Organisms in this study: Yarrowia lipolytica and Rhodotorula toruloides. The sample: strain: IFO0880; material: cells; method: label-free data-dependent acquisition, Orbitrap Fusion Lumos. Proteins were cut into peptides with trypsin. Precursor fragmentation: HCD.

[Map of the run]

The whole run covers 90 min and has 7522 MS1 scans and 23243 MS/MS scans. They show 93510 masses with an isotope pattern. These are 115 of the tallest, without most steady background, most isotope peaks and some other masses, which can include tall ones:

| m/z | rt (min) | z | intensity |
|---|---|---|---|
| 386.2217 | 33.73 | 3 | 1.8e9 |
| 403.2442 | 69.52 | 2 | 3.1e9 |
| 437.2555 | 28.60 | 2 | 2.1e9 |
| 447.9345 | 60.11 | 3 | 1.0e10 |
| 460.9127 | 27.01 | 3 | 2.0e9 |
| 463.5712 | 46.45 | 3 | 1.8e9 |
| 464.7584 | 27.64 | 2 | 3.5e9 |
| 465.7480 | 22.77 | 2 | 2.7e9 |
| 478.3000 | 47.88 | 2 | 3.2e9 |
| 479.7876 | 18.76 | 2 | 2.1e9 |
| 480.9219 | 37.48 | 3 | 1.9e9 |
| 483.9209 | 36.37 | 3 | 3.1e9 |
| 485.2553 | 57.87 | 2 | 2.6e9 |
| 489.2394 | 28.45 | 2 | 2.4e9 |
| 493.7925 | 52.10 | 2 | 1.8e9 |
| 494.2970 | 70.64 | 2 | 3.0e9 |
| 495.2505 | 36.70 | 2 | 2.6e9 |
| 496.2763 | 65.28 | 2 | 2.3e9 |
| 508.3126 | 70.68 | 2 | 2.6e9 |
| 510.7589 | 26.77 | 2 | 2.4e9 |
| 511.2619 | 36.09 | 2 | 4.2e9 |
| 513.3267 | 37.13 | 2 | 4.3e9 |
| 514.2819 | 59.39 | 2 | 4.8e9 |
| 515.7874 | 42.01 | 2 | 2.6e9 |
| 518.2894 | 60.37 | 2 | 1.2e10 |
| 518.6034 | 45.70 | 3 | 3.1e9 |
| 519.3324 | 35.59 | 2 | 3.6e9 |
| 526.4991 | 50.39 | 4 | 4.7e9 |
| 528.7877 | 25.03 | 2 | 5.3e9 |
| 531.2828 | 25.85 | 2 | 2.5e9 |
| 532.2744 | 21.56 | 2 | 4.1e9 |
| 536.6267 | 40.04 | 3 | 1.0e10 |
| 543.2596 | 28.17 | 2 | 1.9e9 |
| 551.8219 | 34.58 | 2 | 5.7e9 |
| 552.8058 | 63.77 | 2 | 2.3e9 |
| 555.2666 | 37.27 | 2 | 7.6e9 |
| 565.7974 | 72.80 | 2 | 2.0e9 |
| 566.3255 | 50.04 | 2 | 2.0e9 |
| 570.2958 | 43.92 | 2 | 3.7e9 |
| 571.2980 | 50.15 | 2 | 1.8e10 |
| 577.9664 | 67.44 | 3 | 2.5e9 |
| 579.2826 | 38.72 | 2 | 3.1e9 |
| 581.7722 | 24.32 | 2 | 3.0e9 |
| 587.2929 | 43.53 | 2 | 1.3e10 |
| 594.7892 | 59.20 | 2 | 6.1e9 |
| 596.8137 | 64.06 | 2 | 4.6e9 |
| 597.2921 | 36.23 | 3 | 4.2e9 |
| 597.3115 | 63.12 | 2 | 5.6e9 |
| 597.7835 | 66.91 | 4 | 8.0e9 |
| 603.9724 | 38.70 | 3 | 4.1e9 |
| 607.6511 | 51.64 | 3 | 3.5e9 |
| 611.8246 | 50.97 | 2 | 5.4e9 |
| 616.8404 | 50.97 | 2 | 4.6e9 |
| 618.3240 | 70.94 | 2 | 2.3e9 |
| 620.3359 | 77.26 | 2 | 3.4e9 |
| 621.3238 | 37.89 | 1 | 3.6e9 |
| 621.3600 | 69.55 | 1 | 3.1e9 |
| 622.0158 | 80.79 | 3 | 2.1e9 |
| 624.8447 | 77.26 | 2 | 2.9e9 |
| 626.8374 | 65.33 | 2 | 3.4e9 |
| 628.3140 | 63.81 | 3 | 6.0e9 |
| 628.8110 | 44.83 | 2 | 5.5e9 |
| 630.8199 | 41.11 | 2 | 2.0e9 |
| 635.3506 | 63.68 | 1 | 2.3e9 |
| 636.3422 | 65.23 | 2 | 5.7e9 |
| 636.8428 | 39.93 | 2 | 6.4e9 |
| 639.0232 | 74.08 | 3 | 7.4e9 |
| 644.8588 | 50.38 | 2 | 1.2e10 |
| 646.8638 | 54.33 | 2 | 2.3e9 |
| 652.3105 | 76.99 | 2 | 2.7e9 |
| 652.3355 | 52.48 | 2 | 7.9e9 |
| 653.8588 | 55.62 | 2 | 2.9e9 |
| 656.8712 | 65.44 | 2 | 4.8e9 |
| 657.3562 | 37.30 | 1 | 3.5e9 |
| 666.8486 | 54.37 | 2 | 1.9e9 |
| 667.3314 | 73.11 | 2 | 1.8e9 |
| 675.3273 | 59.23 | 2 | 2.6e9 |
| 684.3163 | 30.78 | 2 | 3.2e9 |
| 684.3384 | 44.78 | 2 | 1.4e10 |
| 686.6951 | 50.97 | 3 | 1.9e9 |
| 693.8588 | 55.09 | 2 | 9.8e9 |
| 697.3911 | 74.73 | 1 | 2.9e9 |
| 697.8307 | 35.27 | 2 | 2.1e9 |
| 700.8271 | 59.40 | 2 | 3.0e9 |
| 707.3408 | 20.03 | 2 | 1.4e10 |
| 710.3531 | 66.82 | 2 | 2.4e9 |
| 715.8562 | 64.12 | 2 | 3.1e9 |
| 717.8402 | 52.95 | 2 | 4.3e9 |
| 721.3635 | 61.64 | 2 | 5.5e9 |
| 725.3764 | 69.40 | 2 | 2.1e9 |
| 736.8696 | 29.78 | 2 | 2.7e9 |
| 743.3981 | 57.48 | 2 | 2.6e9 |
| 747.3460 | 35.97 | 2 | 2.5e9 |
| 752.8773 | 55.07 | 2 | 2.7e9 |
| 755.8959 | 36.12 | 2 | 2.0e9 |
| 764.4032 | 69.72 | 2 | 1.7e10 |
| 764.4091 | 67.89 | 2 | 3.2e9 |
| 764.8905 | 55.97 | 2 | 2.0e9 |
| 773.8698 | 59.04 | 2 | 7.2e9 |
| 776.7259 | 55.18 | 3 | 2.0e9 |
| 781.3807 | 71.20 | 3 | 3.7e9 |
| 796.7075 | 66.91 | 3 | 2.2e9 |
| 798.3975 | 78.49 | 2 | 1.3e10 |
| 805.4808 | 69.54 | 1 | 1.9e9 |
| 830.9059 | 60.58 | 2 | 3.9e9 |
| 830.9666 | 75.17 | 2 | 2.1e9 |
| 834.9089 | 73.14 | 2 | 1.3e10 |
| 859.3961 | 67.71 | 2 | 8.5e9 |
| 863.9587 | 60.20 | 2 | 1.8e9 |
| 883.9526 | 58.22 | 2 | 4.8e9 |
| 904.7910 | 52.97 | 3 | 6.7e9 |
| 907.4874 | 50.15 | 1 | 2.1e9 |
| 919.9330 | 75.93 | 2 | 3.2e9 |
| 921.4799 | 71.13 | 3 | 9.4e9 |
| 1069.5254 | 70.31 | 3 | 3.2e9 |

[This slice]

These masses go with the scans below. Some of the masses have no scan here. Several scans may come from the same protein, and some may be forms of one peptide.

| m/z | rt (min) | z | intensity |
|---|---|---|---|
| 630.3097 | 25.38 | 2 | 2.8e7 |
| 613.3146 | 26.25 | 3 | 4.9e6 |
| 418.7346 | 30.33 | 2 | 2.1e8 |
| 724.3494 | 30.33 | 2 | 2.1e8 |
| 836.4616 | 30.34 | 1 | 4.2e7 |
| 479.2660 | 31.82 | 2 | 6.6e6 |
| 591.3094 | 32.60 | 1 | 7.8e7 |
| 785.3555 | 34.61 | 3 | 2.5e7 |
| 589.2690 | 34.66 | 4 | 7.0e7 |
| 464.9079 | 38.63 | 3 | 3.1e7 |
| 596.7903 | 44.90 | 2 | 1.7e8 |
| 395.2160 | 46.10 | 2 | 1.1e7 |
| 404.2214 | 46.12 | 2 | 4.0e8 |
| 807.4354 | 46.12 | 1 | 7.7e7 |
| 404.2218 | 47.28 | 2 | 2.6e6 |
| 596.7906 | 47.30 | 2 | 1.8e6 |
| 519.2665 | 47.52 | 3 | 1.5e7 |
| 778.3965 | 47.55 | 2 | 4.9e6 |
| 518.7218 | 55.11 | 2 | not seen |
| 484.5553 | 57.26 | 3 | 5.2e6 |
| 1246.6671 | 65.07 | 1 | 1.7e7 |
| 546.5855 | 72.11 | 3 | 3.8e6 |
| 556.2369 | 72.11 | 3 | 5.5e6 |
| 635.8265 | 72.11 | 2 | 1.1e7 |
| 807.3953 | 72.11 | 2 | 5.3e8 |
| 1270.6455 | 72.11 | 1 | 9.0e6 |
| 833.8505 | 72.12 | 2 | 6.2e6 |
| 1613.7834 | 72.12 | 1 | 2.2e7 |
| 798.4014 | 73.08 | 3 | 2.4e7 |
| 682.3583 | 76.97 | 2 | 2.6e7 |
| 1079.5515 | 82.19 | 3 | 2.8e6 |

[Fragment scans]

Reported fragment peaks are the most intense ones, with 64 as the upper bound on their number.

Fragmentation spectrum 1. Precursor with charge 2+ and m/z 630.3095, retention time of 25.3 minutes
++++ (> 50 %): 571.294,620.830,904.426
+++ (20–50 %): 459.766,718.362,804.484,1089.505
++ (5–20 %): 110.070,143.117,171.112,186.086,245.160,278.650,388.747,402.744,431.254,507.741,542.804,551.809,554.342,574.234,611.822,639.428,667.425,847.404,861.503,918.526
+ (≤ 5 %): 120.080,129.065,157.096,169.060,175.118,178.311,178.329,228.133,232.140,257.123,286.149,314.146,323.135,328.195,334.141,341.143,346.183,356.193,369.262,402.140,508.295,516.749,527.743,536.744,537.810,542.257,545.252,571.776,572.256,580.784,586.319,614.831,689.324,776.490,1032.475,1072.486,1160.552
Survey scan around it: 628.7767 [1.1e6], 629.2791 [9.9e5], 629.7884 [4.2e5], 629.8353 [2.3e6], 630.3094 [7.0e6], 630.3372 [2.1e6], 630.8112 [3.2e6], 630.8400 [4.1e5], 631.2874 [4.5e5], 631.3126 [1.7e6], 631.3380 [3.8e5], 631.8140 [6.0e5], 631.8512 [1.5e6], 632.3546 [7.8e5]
Interpretation: VAGQGEFPQNGR, 99%
Protein: assimilatory sulfite reductase (NADPH) (FGENESH: predicted gene_1.333, A0A0K3C730)
Peak labels:
y(1)	175.118
y(2)	232.140
y(3)	346.183
y(5)	571.294
y(6)	718.362
y(7)	847.404
y(8)	904.426
y(9)	1032.475
y(9)^2+	516.749
y(10)	1089.505
y(10)^2+	545.252
y(11)	1160.552
b(2)	171.112
b(3)	228.133
b(4)	356.193
b(6)	542.257
b(7)	689.324
y(9)-H2O^2+	507.741
y(10)-NH3	1072.486
y(10)-NH3^2+	536.744
y(11)-H2O^2+	571.776
y(11)-NH3^2+	572.256
a(2)	143.117
a(4)	328.195
internal-AG	129.065
internal-GQ	186.086
internal-AGQ	257.123
internal-AGQG	314.146
internal-GEF	334.141
imm. F	120.080

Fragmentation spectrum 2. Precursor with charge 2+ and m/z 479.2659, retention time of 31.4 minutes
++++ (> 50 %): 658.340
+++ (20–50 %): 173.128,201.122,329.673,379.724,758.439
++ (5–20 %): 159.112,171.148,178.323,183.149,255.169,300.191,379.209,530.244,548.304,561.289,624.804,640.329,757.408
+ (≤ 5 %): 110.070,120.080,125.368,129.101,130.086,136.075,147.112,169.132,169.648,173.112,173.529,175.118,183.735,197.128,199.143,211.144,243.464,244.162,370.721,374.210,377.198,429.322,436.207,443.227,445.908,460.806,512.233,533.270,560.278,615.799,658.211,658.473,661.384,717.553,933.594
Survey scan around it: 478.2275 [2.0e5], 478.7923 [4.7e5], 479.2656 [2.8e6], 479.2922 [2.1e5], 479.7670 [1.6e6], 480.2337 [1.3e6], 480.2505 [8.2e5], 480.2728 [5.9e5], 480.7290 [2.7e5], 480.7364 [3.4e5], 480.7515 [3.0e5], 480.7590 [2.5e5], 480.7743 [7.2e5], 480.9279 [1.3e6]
Interpretation: SLVPPSTEK, 95%
Protein: assimilatory sulfite reductase (NADPH) (FGENESH: predicted gene_1.333, A0A0K3C730)
Peak labels:
y(1)	147.112
y(3)	377.198
y(5)	561.289
y(6)	658.340
y(6)^2+	329.673
y(7)	757.408
y(7)^2+	379.209
b(2)	201.122
b(3)	300.191
y(1)-H2O	129.101
y(1)-NH3	130.086
y(6)-H2O	640.329
a(2)	173.128
internal-VP-CO	169.132
internal-VP	197.128
internal-PPSTE	512.233

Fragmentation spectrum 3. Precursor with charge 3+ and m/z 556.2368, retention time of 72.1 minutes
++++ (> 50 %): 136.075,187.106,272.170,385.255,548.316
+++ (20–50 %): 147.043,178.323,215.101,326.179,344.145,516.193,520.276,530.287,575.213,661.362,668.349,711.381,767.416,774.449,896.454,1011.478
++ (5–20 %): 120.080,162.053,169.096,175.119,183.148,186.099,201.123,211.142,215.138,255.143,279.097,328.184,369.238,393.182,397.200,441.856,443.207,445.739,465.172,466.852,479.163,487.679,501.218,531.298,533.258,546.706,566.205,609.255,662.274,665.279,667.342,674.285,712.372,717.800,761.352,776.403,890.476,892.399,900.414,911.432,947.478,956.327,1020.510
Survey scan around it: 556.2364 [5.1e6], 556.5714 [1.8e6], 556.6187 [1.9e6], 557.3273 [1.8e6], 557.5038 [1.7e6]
Interpretation: DVEPLYGEYYLPR and an iron(III) ion in place of three protons (+52.911 Da), position not fixed by the fragments, 90%
Protein: assimilatory sulfite reductase (NADPH) (FGENESH: predicted gene_1.333, A0A0K3C730)
Peak labels:
y(1)	175.119
y(2)	272.170
y(3)	385.255
y(4)	548.316
y(5)	711.381
y(10)^2+	662.274
y(10)^3+	441.856
b(2)	215.101
b(3)	344.145
b(8)	956.327
y(2)-NH3	255.143
y(4)-NH3	531.298
y(11)-H2O^2+	717.800
a(2)	187.106
internal-PL-CO	183.148
internal-PL	211.142
imm. Y	136.075

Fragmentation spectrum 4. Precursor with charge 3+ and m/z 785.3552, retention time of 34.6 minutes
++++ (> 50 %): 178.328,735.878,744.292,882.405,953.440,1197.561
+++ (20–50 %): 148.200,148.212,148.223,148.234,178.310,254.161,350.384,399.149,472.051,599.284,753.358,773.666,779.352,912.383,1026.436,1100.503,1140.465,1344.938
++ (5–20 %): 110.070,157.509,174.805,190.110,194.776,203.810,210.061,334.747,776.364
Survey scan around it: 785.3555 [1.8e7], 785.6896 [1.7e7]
Interpretation: QPHPADDPANNPFAEGGHETPR, 90%
Protein: BY PROTMAP: gi|472582612|gb|EMS20290.1| E3 ubiquitin-protein ligase RNF115/126 [Rhodosporidium toruloides NP11] (FGENESH: predicted gene_5.346, A0A0K3CEG4)
Peak labels:
y(7)	753.358
y(8)	882.405
y(9)	953.440
y(10)	1100.503
y(11)	1197.561
y(11)^2+	599.284
y(2)-H2O	254.161
b(7)-NH3	744.292
b(11)-NH3	1140.465
precursor-H2O^3+	779.352
internal-PADD	399.149
imm. H	110.070

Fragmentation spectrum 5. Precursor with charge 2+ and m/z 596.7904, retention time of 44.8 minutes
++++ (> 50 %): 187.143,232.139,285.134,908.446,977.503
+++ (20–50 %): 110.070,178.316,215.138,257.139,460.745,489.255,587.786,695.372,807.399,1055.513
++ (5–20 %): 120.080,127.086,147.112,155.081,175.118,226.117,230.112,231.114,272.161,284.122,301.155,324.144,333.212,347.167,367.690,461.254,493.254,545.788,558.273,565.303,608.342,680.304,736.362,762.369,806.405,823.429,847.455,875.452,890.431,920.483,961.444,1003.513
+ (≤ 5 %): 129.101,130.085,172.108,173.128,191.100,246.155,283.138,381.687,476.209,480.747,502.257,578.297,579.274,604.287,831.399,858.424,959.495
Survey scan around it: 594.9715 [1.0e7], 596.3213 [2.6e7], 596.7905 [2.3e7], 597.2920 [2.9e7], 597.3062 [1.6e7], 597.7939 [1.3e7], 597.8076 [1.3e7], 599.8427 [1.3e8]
Interpretation: HFTAFIEN[+0.9840]GR, 99%
Protein: assimilatory sulfite reductase (NADPH) (FGENESH: predicted gene_1.333, A0A0K3C730)
Peak labels:
y(1)	175.118
y(2)	232.139
y(3)	347.167
y(4)	476.209
y(6)	736.362
y(7)	807.399
y(8)	908.446
y(9)	1055.513
b(2)	285.134
b(5)	604.287
b(8)	961.444
y(8)-H2O	890.431
a(2)	257.139
precursor-H2O^2+	587.786
imm. H	110.070
imm. F	120.080

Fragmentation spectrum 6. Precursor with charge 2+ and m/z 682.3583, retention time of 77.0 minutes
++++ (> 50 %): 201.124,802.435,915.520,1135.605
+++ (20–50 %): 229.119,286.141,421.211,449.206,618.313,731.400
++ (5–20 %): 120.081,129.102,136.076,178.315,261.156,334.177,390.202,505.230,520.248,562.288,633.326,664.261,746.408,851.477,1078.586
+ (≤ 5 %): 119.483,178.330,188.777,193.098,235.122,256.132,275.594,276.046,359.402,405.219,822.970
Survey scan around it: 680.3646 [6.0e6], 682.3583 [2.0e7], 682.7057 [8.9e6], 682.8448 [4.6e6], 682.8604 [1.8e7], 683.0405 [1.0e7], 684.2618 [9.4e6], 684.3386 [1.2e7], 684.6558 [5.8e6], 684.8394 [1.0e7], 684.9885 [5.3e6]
Interpretation: DLGYIAILDENK, 99%
Protein: assimilatory sulfite reductase (NADPH) (FGENESH: predicted gene_1.333, A0A0K3C730)
Peak labels:
y(2)	261.156
y(3)	390.202
y(4)	505.230
y(5)	618.313
y(6)	731.400
y(7)	802.435
y(8)	915.520
y(9)	1078.586
y(10)	1135.605
b(2)	229.119
b(3)	286.141
b(4)	449.206
b(5)	562.288
b(6)	633.326
b(7)	746.408
y(1)-H2O	129.102
a(2)	201.124
a(4)	421.211
internal-LGY	334.177
imm. Y	136.076

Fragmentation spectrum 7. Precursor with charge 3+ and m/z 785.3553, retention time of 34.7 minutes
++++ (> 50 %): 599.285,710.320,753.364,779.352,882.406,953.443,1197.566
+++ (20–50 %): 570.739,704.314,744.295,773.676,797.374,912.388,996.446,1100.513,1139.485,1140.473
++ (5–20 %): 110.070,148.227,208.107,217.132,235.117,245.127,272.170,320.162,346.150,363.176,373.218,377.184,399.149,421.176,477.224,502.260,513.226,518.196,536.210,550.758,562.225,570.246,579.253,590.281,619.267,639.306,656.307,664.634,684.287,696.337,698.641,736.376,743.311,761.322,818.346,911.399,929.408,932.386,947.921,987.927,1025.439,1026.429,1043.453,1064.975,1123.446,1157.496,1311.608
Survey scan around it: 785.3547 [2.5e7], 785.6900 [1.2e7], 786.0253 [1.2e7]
The same precursor as scan 4 and at about the same time. The peaks in common include that scan's y(7), y(8), y(9), y(10), y(11) and y(11)^2+.
Interpretation: QPHPADDPANNPFAEGGHETPR, 99%
Protein: BY PROTMAP: gi|472582612|gb|EMS20290.1| E3 ubiquitin-protein ligase RNF115/126 [Rhodosporidium toruloides NP11] (FGENESH: predicted gene_5.346, A0A0K3CEG4)
Peak labels:
y(2)	272.170
y(3)	373.218
y(4)	502.260
y(5)^2+	320.162
y(6)	696.337
y(7)	753.364
y(7)^2+	377.184
y(8)	882.406
y(9)	953.443
y(9)^2+	477.224
y(10)	1100.513
y(10)^2+	550.758
y(11)	1197.566
y(11)^2+	599.285
y(12)	1311.608
y(12)^2+	656.307
y(15)^2+	797.374
y(18)^2+	947.921
y(19)^2+	996.446
y(19)^3+	664.634
y(20)^2+	1064.975
y(20)^3+	710.320
b(3)	363.176
b(7)	761.322
b(9)	929.408
b(10)	1043.453
b(11)	1157.496
b(11)^2+	579.253
y(11)-H2O^2+	590.281
y(19)-NH3^2+	987.927
b(2)-H2O	208.107
b(3)-NH3	346.150
b(7)-H2O	743.311
b(7)-NH3	744.295
b(8)-NH3^2+	421.176
b(9)-H2O	911.399
b(10)-H2O	1025.439
b(10)-NH3	1026.429
b(10)-H2O^2+	513.226
b(11)-H2O	1139.485
b(11)-NH3	1140.473
b(11)-H2O^2+	570.246
b(11)-NH3^2+	570.739
b(12)-NH3^2+	619.267
precursor-H2O^3+	779.352
internal-PF-CO	217.132
internal-PH	235.117
internal-PF	245.127
internal-PADD	399.149
imm. H	110.070

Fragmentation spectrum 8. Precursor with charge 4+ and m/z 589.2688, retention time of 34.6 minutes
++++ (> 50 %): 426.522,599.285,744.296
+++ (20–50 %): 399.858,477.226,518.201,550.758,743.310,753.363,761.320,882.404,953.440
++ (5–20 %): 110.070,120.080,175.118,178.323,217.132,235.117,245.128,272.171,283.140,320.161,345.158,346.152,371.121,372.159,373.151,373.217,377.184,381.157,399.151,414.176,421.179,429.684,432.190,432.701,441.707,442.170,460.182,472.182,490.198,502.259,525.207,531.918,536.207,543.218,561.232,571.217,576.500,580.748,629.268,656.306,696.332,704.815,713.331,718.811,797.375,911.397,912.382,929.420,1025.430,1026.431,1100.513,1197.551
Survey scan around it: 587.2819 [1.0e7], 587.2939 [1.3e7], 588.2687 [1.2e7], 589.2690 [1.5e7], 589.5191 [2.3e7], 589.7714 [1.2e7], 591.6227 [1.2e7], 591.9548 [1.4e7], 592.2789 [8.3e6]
The same neutral mass as scan 7, at another charge and at about the same time. Recurring here: scan 7's y(9), y(9)^2+, y(10), y(10)^2+, y(11), y(11)^2+, y(12)^2+ and y(15)^2+.
Interpretation: QPHPADDPANNPFAEGGHETPR, 99%
Protein: BY PROTMAP: gi|472582612|gb|EMS20290.1| E3 ubiquitin-protein ligase RNF115/126 [Rhodosporidium toruloides NP11] (FGENESH: predicted gene_5.346, A0A0K3CEG4)
Peak labels:
y(1)	175.118
y(2)	272.171
y(3)	373.217
y(4)	502.259
y(5)^2+	320.161
y(6)	696.332
y(7)	753.363
y(7)^2+	377.184
y(8)	882.404
y(8)^2+	441.707
y(9)	953.440
y(9)^2+	477.226
y(10)	1100.513
y(10)^2+	550.758
y(11)	1197.551
y(11)^2+	599.285
y(11)^3+	399.858
y(12)^2+	656.306
y(13)^2+	713.331
y(15)^2+	797.375
y(15)^3+	531.918
b(7)	761.320
b(7)^2+	381.157
b(8)^2+	429.684
b(9)	929.420
y(8)-H2O^2+	432.701
y(13)-NH3^2+	704.815
b(3)-NH3	346.152
b(6)-NH3	629.268
b(7)-H2O	743.310
b(7)-NH3	744.296
b(7)-H2O^2+	372.159
b(8)-NH3^2+	421.179
b(9)-H2O	911.397
b(9)-NH3	912.382
b(10)-H2O	1025.430
b(10)-NH3	1026.431
internal-PF-CO	217.132
internal-PH	235.117
internal-PF	245.128
internal-PAN	283.140
internal-PADD	399.151
imm. H	110.070
imm. F	120.080

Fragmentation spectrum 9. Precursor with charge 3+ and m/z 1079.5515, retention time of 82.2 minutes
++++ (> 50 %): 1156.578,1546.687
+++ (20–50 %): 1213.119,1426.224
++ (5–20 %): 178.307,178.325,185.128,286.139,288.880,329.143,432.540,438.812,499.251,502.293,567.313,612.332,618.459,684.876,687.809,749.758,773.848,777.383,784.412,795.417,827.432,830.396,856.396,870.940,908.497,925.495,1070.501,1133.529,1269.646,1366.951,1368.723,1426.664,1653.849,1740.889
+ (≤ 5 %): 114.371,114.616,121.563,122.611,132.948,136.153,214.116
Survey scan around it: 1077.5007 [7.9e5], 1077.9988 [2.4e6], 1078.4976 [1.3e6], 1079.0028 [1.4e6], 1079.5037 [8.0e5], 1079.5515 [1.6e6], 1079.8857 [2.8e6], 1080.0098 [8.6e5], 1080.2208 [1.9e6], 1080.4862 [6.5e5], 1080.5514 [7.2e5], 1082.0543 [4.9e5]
Interpretation: LANSPESLLPSSSNVSPTSPEYALGHVLGANK, 90%
Protein: assimilatory sulfite reductase (NADPH) (FGENESH: predicted gene_1.333, A0A0K3C730)
Peak labels:
y(5)	502.293
y(13)	1368.723
y(16)	1653.849
y(16)^2+	827.432
y(17)	1740.889
y(17)^2+	870.940
y(23)^2+	1156.578
y(24)^2+	1213.119
y(25)^2+	1269.646
y(28)^2+	1426.224
b(2)	185.128
b(9)	925.495
internal-NV	214.116
internal-SPT	286.139

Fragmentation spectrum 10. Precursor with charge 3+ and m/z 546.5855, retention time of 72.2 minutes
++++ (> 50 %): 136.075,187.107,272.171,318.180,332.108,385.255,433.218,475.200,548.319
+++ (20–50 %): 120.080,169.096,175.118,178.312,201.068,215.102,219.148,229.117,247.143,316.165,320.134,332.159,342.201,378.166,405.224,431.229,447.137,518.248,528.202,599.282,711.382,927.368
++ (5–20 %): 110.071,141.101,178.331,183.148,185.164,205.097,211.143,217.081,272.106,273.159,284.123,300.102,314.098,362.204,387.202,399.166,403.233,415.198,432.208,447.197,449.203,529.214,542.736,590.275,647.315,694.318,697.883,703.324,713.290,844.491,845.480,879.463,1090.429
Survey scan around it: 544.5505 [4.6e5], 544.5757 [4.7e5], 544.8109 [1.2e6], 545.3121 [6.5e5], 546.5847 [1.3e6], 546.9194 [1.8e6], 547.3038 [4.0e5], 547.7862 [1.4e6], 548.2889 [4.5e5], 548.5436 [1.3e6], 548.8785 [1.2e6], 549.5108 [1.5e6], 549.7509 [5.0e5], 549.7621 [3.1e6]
Against scan 3, this peptide measures about 28.95 Da lighter. The peaks in common include that scan's b(2), y(1), y(2), y(3), y(4) and y(5). Moved by the same mass, divided by the ion's charge: that scan's b(8) to 927.368, y(10)^3+ to 432.208.
Interpretation: DVEPLYGEYYLPR, carrying an aluminium ion in place of three protons (+23.958 Da) at an undetermined site, 90%
Protein: assimilatory sulfite reductase (NADPH) (FGENESH: predicted gene_1.333, A0A0K3C730)
Peak labels:
y(1)	175.118
y(2)	272.171
y(3)	385.255
y(4)	548.319
y(5)	711.382
y(8)^2+	542.736
y(9)^2+	599.282
y(10)^3+	432.208
b(2)	215.102
b(8)	927.368
b(9)	1090.429
y(9)-H2O^2+	590.275
y(11)-H2O^2+	703.324
a(2)	187.107
internal-PLYG	431.229
imm. Y	136.075

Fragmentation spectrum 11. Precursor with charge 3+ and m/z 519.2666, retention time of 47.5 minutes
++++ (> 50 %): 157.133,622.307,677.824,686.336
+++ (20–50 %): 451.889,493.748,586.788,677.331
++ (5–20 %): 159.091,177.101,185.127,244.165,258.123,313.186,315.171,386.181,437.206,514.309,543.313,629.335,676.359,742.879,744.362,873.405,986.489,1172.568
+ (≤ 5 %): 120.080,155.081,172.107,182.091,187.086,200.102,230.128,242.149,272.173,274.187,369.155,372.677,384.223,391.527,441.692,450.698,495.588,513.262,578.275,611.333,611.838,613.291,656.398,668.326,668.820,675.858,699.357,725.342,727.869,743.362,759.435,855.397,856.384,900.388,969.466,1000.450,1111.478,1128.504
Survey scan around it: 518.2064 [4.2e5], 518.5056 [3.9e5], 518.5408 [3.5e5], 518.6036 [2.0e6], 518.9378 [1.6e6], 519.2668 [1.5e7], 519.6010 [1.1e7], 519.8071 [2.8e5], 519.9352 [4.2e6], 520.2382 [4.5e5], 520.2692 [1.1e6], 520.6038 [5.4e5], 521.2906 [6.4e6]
Interpretation: ALQAWLEDDRNPK, 99%
Protein: assimilatory sulfite reductase (NADPH) (FGENESH: predicted gene_1.333, A0A0K3C730)
Peak labels:
y(2)	244.165
y(4)	514.309
y(5)	629.335
y(5)^2+	315.171
y(6)	744.362
y(7)	873.405
y(7)^2+	437.206
y(8)	986.489
y(8)^2+	493.748
y(9)	1172.568
y(9)^2+	586.788
y(10)^2+	622.307
y(11)^2+	686.336
y(12)^2+	742.879
y(12)^3+	495.588
b(2)	185.127
b(3)	313.186
b(4)	384.223
y(7)-H2O	855.397
y(7)-NH3	856.384
y(8)-NH3	969.466
y(9)-NH3^2+	578.275
y(11)-H2O^2+	677.331
y(11)-NH3^2+	677.824
a(2)	157.133
precursor-H2O^3+	513.262
internal-QA-CO	172.107
internal-QA	200.102
internal-AW-CO	230.128
internal-LQ	242.149
internal-AW	258.123
internal-QAW	386.181
imm. W	159.091

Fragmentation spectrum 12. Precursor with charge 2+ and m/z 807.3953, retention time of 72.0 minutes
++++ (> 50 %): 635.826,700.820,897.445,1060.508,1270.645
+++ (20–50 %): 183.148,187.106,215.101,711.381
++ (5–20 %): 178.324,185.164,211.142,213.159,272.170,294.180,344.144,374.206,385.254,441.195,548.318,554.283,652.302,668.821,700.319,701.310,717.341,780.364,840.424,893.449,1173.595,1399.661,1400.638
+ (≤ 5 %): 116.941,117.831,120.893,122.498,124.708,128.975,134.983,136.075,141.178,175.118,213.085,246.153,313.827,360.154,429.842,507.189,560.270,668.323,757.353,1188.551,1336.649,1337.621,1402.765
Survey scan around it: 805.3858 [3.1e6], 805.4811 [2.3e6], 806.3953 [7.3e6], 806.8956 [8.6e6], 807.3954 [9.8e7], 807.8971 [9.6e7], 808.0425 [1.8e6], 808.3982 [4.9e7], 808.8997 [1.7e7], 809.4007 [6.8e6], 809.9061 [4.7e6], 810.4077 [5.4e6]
Against scan 10, this peptide measures about 23.96 Da lighter. Recurring here: that scan's b(2), y(1), y(2), y(3), y(4) and y(5).
Interpretation: DVEPLYGEYYLPR, 99%
Protein: assimilatory sulfite reductase (NADPH) (FGENESH: predicted gene_1.333, A0A0K3C730)
Peak labels:
y(1)	175.118
y(2)	272.170
y(3)	385.254
y(4)	548.318
y(5)	711.381
y(6)	840.424
y(7)	897.445
y(8)	1060.508
y(9)	1173.595
y(10)	1270.645
y(10)^2+	635.826
b(2)	215.101
b(3)	344.144
b(4)	441.195
b(5)	554.283
b(6)	717.341
a(2)	187.106
internal-PL-CO	183.148
internal-PL	211.142
internal-PLY	374.206
internal-PLYGE	560.270
imm. Y	136.075

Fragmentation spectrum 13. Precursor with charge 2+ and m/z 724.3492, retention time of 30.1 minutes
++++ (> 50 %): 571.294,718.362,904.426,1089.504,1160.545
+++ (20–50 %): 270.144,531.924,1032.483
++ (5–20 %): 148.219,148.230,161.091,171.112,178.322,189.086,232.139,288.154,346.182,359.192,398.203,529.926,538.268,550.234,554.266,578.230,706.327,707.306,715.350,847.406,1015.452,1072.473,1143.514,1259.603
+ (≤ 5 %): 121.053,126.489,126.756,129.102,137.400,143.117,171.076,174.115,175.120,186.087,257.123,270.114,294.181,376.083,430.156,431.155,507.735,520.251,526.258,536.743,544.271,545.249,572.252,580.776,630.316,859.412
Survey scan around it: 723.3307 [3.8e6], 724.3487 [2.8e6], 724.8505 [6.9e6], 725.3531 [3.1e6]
Compared with scan 1, the neutral mass is about 188.08 Da heavier. Shared peaks include scan 1's y(5), y(6), y(7), y(8), y(9), y(10), y(10)^2+ and y(11). Moved by the same mass: that scan's b(2) to 359.192 (b(4) here), b(4) to 544.271 (b(6) here).
Interpretation: TSVAGQGEFPQNGR, 99%
Protein: assimilatory sulfite reductase (NADPH) (FGENESH: predicted gene_1.333, A0A0K3C730)
Peak labels:
y(1)	175.120
y(2)	232.139
y(3)	346.182
y(5)	571.294
y(6)	718.362
y(7)	847.406
y(8)	904.426
y(9)	1032.483
y(10)	1089.504
y(10)^2+	545.249
y(11)	1160.545
y(11)^2+	580.776
y(12)	1259.603
y(12)^2+	630.316
b(2)	189.086
b(3)	288.154
b(4)	359.192
b(6)	544.271
y(5)-NH3	554.266
y(9)-NH3	1015.452
y(9)-H2O^2+	507.735
y(10)-NH3	1072.473
y(10)-NH3^2+	536.743
y(11)-NH3	1143.514
b(2)-H2O	171.076
b(3)-H2O	270.144
b(5)-H2O	398.203
b(6)-H2O	526.258
a(2)	161.091
precursor-H2O^2+	715.350
internal-VA-CO	143.117
internal-VA	171.112
internal-GQ	186.087
internal-AGQ	257.123

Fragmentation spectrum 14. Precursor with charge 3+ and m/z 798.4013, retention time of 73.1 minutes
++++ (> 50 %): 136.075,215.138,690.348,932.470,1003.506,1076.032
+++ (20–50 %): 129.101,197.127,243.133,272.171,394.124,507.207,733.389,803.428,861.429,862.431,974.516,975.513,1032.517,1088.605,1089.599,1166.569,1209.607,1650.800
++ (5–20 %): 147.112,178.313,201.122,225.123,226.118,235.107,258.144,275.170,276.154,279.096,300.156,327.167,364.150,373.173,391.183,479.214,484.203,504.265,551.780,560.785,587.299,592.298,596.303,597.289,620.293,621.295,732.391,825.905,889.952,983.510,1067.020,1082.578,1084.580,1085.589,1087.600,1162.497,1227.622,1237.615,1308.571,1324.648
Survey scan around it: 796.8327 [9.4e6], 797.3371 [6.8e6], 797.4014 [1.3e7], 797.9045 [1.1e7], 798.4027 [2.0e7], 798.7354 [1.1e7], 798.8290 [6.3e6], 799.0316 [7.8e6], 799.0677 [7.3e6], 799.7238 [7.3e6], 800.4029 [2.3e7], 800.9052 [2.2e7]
Interpretation: ELSDGLKPQTSAYAEIWLDEK, 99%
Protein: assimilatory sulfite reductase (NADPH) (FGENESH: predicted gene_1.333, A0A0K3C730)
Peak labels:
y(1)	147.112
y(2)	276.154
y(3)	391.183
y(4)	504.265
y(5)	690.348
y(6)	803.428
y(7)	932.470
y(8)	1003.506
y(9)	1166.569
y(10)	1237.615
y(11)	1324.648
y(14)	1650.800
y(14)^2+	825.905
y(15)^2+	889.952
y(18)^2+	1032.517
y(19)^2+	1076.032
b(2)	243.133
b(12)	1227.622
y(1)-H2O	129.101
y(2)-H2O	258.144
y(3)-H2O	373.173
y(19)-H2O^2+	1067.020
b(2)-H2O	225.123
b(5)-H2O	484.203
b(6)-H2O	597.289
b(12)-H2O	1209.607
a(2)	215.138
internal-LS	201.122
internal-PQ	226.118
internal-AY	235.107
internal-PQT	327.167
internal-YAE	364.150
imm. Y	136.075
Probable co-eluting peptide: YDDILIEESAAVQK (2+), giving y(2) 275.170, b(2) 279.096, b(3) 394.124, b(4) 507.207, b(5) 620.293, y(7) 732.391, y(8) 861.429, y(9) 974.516, y(10) 1087.600

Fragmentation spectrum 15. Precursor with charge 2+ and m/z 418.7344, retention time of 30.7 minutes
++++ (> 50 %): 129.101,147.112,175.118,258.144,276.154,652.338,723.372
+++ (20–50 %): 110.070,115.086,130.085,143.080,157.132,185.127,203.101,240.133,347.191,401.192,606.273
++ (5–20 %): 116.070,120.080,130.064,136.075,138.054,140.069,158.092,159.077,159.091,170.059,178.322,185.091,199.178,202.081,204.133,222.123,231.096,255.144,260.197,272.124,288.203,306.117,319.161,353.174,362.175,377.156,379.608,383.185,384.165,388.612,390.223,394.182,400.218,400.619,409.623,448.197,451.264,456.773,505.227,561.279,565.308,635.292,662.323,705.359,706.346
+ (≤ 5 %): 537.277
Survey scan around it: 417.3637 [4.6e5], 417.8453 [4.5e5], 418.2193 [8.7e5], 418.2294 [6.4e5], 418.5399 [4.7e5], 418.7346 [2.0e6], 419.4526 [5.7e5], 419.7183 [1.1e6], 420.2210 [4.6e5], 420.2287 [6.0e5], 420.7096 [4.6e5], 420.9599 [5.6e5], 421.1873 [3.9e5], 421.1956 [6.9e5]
Interpretation: IASNYLR, 99%
Protein: assimilatory sulfite reductase (NADPH) (FGENESH: predicted gene_1.333, A0A0K3C730)
Peak labels:
y(1)	175.118
y(2)	288.203
y(3)	451.264
y(4)	565.308
y(5)	652.338
y(6)	723.372
b(2)	185.127
y(1)-NH3	158.092
y(6)-H2O	705.359
y(6)-NH3	706.346
a(2)	157.132
imm. Y	136.075

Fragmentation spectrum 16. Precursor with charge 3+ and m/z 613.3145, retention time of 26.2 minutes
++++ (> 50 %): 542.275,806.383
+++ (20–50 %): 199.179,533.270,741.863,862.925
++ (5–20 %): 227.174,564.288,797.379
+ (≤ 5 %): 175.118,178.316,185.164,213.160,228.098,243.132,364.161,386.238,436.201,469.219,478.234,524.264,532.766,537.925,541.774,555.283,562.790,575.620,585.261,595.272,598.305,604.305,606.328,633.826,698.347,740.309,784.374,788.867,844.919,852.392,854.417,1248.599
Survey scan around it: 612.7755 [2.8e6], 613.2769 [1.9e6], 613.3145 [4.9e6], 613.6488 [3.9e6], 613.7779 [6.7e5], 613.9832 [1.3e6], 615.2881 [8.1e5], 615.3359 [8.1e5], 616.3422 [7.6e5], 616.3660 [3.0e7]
Interpretation: no peptide assigned

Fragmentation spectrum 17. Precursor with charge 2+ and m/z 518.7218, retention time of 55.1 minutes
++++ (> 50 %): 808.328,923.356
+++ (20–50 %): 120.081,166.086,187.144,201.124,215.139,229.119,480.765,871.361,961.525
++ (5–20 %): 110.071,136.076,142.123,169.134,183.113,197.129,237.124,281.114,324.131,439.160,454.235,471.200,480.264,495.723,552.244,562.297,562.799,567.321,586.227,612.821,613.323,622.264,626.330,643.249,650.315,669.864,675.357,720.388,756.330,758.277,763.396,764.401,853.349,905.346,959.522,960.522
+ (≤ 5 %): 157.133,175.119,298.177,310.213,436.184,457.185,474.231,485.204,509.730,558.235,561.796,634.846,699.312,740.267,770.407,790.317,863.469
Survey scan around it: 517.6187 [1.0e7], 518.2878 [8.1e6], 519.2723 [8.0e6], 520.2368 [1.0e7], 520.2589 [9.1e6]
Interpretation: LDGEHFGDF, 99%
Protein: assimilatory sulfite reductase (NADPH) (FGENESH: predicted gene_1.333, A0A0K3C730)
Peak labels:
y(1)	166.086
y(2)	281.114
y(4)	485.204
y(5)	622.264
y(7)	808.328
y(8)	923.356
b(2)	229.119
b(5)	552.244
b(6)	699.312
b(7)	756.330
b(8)	871.361
b(8)^2+	436.184
y(7)-H2O	790.317
y(8)-H2O	905.346
b(8)-H2O	853.349
a(2)	201.124
internal-GEH	324.131
internal-DGEH	439.160
internal-HFGD	457.185
internal-GEHF	471.200
imm. H	110.071
imm. F	120.081

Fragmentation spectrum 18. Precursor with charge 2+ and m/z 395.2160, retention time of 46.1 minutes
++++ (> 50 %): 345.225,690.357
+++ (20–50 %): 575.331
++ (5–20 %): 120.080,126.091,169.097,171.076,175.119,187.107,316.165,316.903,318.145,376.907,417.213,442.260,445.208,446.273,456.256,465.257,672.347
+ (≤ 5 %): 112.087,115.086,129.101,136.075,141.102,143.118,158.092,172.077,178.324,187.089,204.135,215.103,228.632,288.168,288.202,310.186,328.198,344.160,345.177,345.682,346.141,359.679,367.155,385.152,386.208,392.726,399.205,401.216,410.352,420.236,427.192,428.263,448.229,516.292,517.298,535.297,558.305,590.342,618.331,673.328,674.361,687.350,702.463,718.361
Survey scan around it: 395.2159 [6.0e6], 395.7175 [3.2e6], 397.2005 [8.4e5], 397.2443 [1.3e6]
Interpretation: VDFT[-18.0106]GLR, 50%
Protein: assimilatory sulfite reductase (NADPH) (FGENESH: predicted gene_1.333, A0A0K3C730), if the peptide is right
Peak labels:
y(1)	175.119
y(2)	288.202
y(3)	345.225
y(4)	428.263
y(5)	575.331
y(5)^2+	288.168
y(6)	690.357
y(6)^2+	345.682
b(2)	215.103
b(4)	445.208
y(1)-NH3	158.092
y(3)-NH3	328.198
y(5)-NH3	558.305
y(6)-H2O	672.347
y(6)-NH3	673.328
b(3)-H2O	344.160
a(2)	187.107
a(4)	417.213
precursor-H2O^2+	386.208
internal-DFT[-18.0106]	346.141
internal-FT[-18.0106]GL	401.216
imm. R-NH3	112.087
imm. F	120.080

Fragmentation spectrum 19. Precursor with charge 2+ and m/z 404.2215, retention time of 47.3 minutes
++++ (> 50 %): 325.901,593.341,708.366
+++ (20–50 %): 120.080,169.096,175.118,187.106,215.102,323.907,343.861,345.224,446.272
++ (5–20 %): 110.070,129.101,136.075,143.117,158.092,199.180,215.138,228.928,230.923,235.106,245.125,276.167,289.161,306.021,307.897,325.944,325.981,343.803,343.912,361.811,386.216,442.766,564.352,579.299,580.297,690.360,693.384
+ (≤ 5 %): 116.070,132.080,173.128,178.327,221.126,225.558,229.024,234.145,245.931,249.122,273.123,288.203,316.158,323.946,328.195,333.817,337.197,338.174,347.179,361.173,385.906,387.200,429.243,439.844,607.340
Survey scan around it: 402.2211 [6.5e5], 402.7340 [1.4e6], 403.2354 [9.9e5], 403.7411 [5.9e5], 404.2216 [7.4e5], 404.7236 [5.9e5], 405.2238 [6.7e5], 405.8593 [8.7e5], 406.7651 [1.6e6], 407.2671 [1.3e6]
Interpretation: VDFTGLR, 99%
Protein: assimilatory sulfite reductase (NADPH) (FGENESH: predicted gene_1.333, A0A0K3C730)
Peak labels:
y(1)	175.118
y(2)	288.203
y(3)	345.224
y(4)	446.272
y(5)	593.341
y(6)	708.366
b(2)	215.102
y(1)-NH3	158.092
y(3)-NH3	328.195
y(4)-NH3	429.243
y(6)-H2O	690.360
a(2)	187.106
internal-FT-CO	221.126
internal-FT	249.122
imm. F	120.080

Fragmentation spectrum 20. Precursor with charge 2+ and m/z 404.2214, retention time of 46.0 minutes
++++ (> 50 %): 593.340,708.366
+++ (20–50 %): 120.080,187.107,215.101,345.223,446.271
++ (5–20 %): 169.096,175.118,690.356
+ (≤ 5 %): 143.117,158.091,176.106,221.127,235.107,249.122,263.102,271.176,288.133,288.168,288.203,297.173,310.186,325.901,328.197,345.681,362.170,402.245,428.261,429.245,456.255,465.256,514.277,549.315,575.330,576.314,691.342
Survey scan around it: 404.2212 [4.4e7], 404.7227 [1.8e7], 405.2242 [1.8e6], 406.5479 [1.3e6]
The same precursor as scan 19. Shared peaks include that scan's b(2), y(1), y(2), y(3), y(4), y(5) and y(6).
Interpretation: VDFTGLR, 99%
Protein: assimilatory sulfite reductase (NADPH) (FGENESH: predicted gene_1.333, A0A0K3C730)
Peak labels:
y(1)	175.118
y(2)	288.203
y(3)	345.223
y(4)	446.271
y(5)	593.340
y(5)^2+	297.173
y(6)	708.366
b(2)	215.101
b(3)	362.170
y(1)-NH3	158.091
y(2)-NH3	271.176
y(3)-NH3	328.197
y(4)-H2O	428.261
y(4)-NH3	429.245
y(5)-H2O	575.330
y(5)-NH3	576.314
y(5)-H2O^2+	288.168
y(6)-H2O	690.356
y(6)-NH3	691.342
y(6)-H2O^2+	345.681
a(2)	187.107
internal-FT-CO	221.127
internal-DF-CO	235.107
internal-FT	249.122
internal-DF	263.102
imm. F	120.080

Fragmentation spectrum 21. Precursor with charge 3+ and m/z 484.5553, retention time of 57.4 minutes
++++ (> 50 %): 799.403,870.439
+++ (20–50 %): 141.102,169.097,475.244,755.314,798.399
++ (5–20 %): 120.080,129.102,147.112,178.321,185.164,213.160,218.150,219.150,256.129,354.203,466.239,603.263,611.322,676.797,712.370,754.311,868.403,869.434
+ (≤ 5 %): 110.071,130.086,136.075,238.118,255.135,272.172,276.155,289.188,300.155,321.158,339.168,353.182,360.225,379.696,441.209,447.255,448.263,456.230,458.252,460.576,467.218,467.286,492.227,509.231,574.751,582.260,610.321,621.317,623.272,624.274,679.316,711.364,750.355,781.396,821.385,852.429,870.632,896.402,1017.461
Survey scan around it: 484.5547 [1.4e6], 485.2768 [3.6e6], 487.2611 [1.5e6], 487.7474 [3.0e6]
Interpretation: VFGMGDSHYWPR, 90%
Protein: assimilatory sulfite reductase (NADPH) (FGENESH: predicted gene_1.333, A0A0K3C730)
Peak labels:
y(2)	272.172
y(3)	458.252
y(4)	621.317
y(8)	1017.461
y(8)^2+	509.231
y(9)^2+	574.751
y(10)^2+	603.263
y(11)^2+	676.797
b(5)	492.227
a(2)	219.150
imm. H	110.071
imm. F	120.080
imm. Y	136.075

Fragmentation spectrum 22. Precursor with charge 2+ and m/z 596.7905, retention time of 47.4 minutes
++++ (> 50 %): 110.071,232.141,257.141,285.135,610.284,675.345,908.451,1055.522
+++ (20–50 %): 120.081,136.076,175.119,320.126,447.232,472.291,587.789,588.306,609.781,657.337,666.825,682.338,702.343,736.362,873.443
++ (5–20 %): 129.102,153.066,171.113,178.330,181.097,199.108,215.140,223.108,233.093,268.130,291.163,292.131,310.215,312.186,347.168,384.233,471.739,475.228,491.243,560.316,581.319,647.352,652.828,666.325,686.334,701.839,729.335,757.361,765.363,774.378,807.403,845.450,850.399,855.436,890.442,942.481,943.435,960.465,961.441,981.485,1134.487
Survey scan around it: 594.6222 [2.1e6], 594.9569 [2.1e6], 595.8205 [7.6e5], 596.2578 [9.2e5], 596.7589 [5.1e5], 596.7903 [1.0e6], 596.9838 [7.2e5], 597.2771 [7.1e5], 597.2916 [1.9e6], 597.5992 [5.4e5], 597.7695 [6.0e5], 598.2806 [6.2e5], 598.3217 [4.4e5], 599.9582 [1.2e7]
The same precursor as scan 5, but 3 min later. Recurring here: scan 5's b(8), y(1), y(2), y(3), y(6), y(7), y(8) and y(9).
Interpretation: HFTAFIEN[+0.9840]GR, 99%
Protein: assimilatory sulfite reductase (NADPH) (FGENESH: predicted gene_1.333, A0A0K3C730)
Peak labels:
y(1)	175.119
y(2)	232.141
y(3)	347.168
y(6)	736.362
y(7)	807.403
y(8)	908.451
y(9)	1055.522
b(2)	285.135
b(8)	961.441
y(8)-H2O	890.442
b(8)-H2O	943.435
a(2)	257.141
precursor-H2O^2+	587.789
imm. H	110.071
imm. F	120.081

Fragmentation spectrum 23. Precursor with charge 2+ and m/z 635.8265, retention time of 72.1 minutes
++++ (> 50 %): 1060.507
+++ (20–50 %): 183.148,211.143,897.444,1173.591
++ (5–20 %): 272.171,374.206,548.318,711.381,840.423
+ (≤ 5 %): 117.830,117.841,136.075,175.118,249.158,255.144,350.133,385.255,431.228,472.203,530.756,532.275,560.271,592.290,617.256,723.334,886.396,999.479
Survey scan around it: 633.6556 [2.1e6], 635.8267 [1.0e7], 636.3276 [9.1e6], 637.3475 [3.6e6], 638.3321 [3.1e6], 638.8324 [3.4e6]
Compared with scan 12, this peptide measures about 343.14 Da lighter. The two peak together, so the shorter may have broken off the longer in the ion source. Recurring here: that scan's y(2), y(3), y(4), y(5), y(6), y(7), y(8) and y(9). Shifted by that mass: that scan's b(5) to 211.143 (b(2) here), b(6) to 374.206 (b(3) here).
Interpretation: PLYGEYYLPR, 99%
Protein: assimilatory sulfite reductase (NADPH) (FGENESH: predicted gene_1.333, A0A0K3C730)
Peak labels:
y(1)	175.118
y(2)	272.171
y(3)	385.255
y(4)	548.318
y(5)	711.381
y(6)	840.423
y(7)	897.444
y(8)	1060.507
y(8)^2+	530.756
y(9)	1173.591
b(2)	211.143
b(3)	374.206
b(4)	431.228
b(5)	560.271
b(6)	723.334
b(7)	886.396
b(8)	999.479
y(2)-NH3	255.144
a(2)	183.148
a(5)	532.275
internal-YGE	350.133
imm. Y	136.075

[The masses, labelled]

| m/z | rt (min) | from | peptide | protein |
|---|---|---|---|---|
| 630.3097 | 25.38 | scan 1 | VAGQGEFPQNGR | assimilatory sulfite reductase (NADPH) (A0A0K3C730) |
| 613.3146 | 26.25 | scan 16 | unknown | - |
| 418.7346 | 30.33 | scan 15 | IASNYLR | assimilatory sulfite reductase (NADPH) (A0A0K3C730) |
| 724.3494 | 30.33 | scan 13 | TSVAGQGEFPQNGR | assimilatory sulfite reductase (NADPH) (A0A0K3C730) |
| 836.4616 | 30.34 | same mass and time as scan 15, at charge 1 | IASNYLR | assimilatory sulfite reductase (NADPH) (A0A0K3C730) |
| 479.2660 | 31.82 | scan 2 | SLVPPSTEK | assimilatory sulfite reductase (NADPH) (A0A0K3C730) |
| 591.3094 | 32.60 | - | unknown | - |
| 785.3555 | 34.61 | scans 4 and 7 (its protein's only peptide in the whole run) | QPHPADDPANNPFAEGGHETPR | BY PROTMAP: gi|472582612|gb|EMS20290.1| E3 ubiquitin-protein ligase RNF115/126 [Rhodosporidium toruloides NP11] (A0A0K3CEG4) (rests on one peptide) |
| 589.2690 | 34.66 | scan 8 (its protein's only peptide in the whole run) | QPHPADDPANNPFAEGGHETPR | BY PROTMAP: gi|472582612|gb|EMS20290.1| E3 ubiquitin-protein ligase RNF115/126 [Rhodosporidium toruloides NP11] (A0A0K3CEG4) (rests on one peptide) |
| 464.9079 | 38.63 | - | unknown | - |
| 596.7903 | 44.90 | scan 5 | HFTAFIEN[+0.9840]GR | assimilatory sulfite reductase (NADPH) (A0A0K3C730) |
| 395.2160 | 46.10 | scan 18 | VDFT[-18.0106]GLR (uncertain) | assimilatory sulfite reductase (NADPH) (A0A0K3C730), if the peptide is right |
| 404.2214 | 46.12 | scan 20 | VDFTGLR | assimilatory sulfite reductase (NADPH) (A0A0K3C730) |
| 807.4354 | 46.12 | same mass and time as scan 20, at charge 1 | VDFTGLR | assimilatory sulfite reductase (NADPH) (A0A0K3C730) |
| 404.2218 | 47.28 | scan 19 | VDFTGLR | assimilatory sulfite reductase (NADPH) (A0A0K3C730) |
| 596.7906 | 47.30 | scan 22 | HFTAFIEN[+0.9840]GR | assimilatory sulfite reductase (NADPH) (A0A0K3C730) |
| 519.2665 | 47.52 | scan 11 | ALQAWLEDDRNPK | assimilatory sulfite reductase (NADPH) (A0A0K3C730) |
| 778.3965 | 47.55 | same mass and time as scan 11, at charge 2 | ALQAWLEDDRNPK | assimilatory sulfite reductase (NADPH) (A0A0K3C730) |
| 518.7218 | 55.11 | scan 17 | LDGEHFGDF | assimilatory sulfite reductase (NADPH) (A0A0K3C730) |
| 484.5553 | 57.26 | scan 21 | VFGMGDSHYWPR | assimilatory sulfite reductase (NADPH) (A0A0K3C730) |
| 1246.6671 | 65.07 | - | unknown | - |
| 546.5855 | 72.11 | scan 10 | DVEPLYGEYYLPR and an aluminium ion in place of three protons (+23.958 Da), position not fixed by the fragments | assimilatory sulfite reductase (NADPH) (A0A0K3C730) |
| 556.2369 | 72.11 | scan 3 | DVEPLYGEYYLPR + an iron(III) ion in place of three protons (+52.911 Da) (site open) | assimilatory sulfite reductase (NADPH) (A0A0K3C730) |
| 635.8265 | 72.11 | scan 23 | PLYGEYYLPR | assimilatory sulfite reductase (NADPH) (A0A0K3C730) |
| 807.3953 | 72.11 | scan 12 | DVEPLYGEYYLPR | assimilatory sulfite reductase (NADPH) (A0A0K3C730) |
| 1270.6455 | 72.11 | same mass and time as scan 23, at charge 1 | PLYGEYYLPR | assimilatory sulfite reductase (NADPH) (A0A0K3C730) |
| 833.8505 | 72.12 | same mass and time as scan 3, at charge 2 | DVEPLYGEYYLPR with an iron(III) ion in place of three protons (+52.911 Da) (unlocalised) | assimilatory sulfite reductase (NADPH) (A0A0K3C730) |
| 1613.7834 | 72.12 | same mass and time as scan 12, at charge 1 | DVEPLYGEYYLPR | assimilatory sulfite reductase (NADPH) (A0A0K3C730) |
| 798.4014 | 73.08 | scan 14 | ELSDGLKPQTSAYAEIWLDEK | assimilatory sulfite reductase (NADPH) (A0A0K3C730) |
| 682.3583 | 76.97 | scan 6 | DLGYIAILDENK | assimilatory sulfite reductase (NADPH) (A0A0K3C730) |
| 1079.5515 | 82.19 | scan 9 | LANSPESLLPSSSNVSPTSPEYALGHVLGANK | assimilatory sulfite reductase (NADPH) (A0A0K3C730) |

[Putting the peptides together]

- Scans 1, 2, 3, 5, 6, 9, 10, 11, 12, 13, 14, 15, 17, 19, 20, 21, 22 and 23: 14 peptides of assimilatory sulfite reductase (NADPH) (FGENESH: predicted gene_1.333, A0A0K3C730). These scans cover residues 432-440, 546-577, 602-614, 896-909, 930-941, 1018-1024, 1170-1190, 1199-1211, 1231-1242, 1355-1364, 1421-1427 and 1542-1550 of its 1573 residues. Scan 18 may belong here too.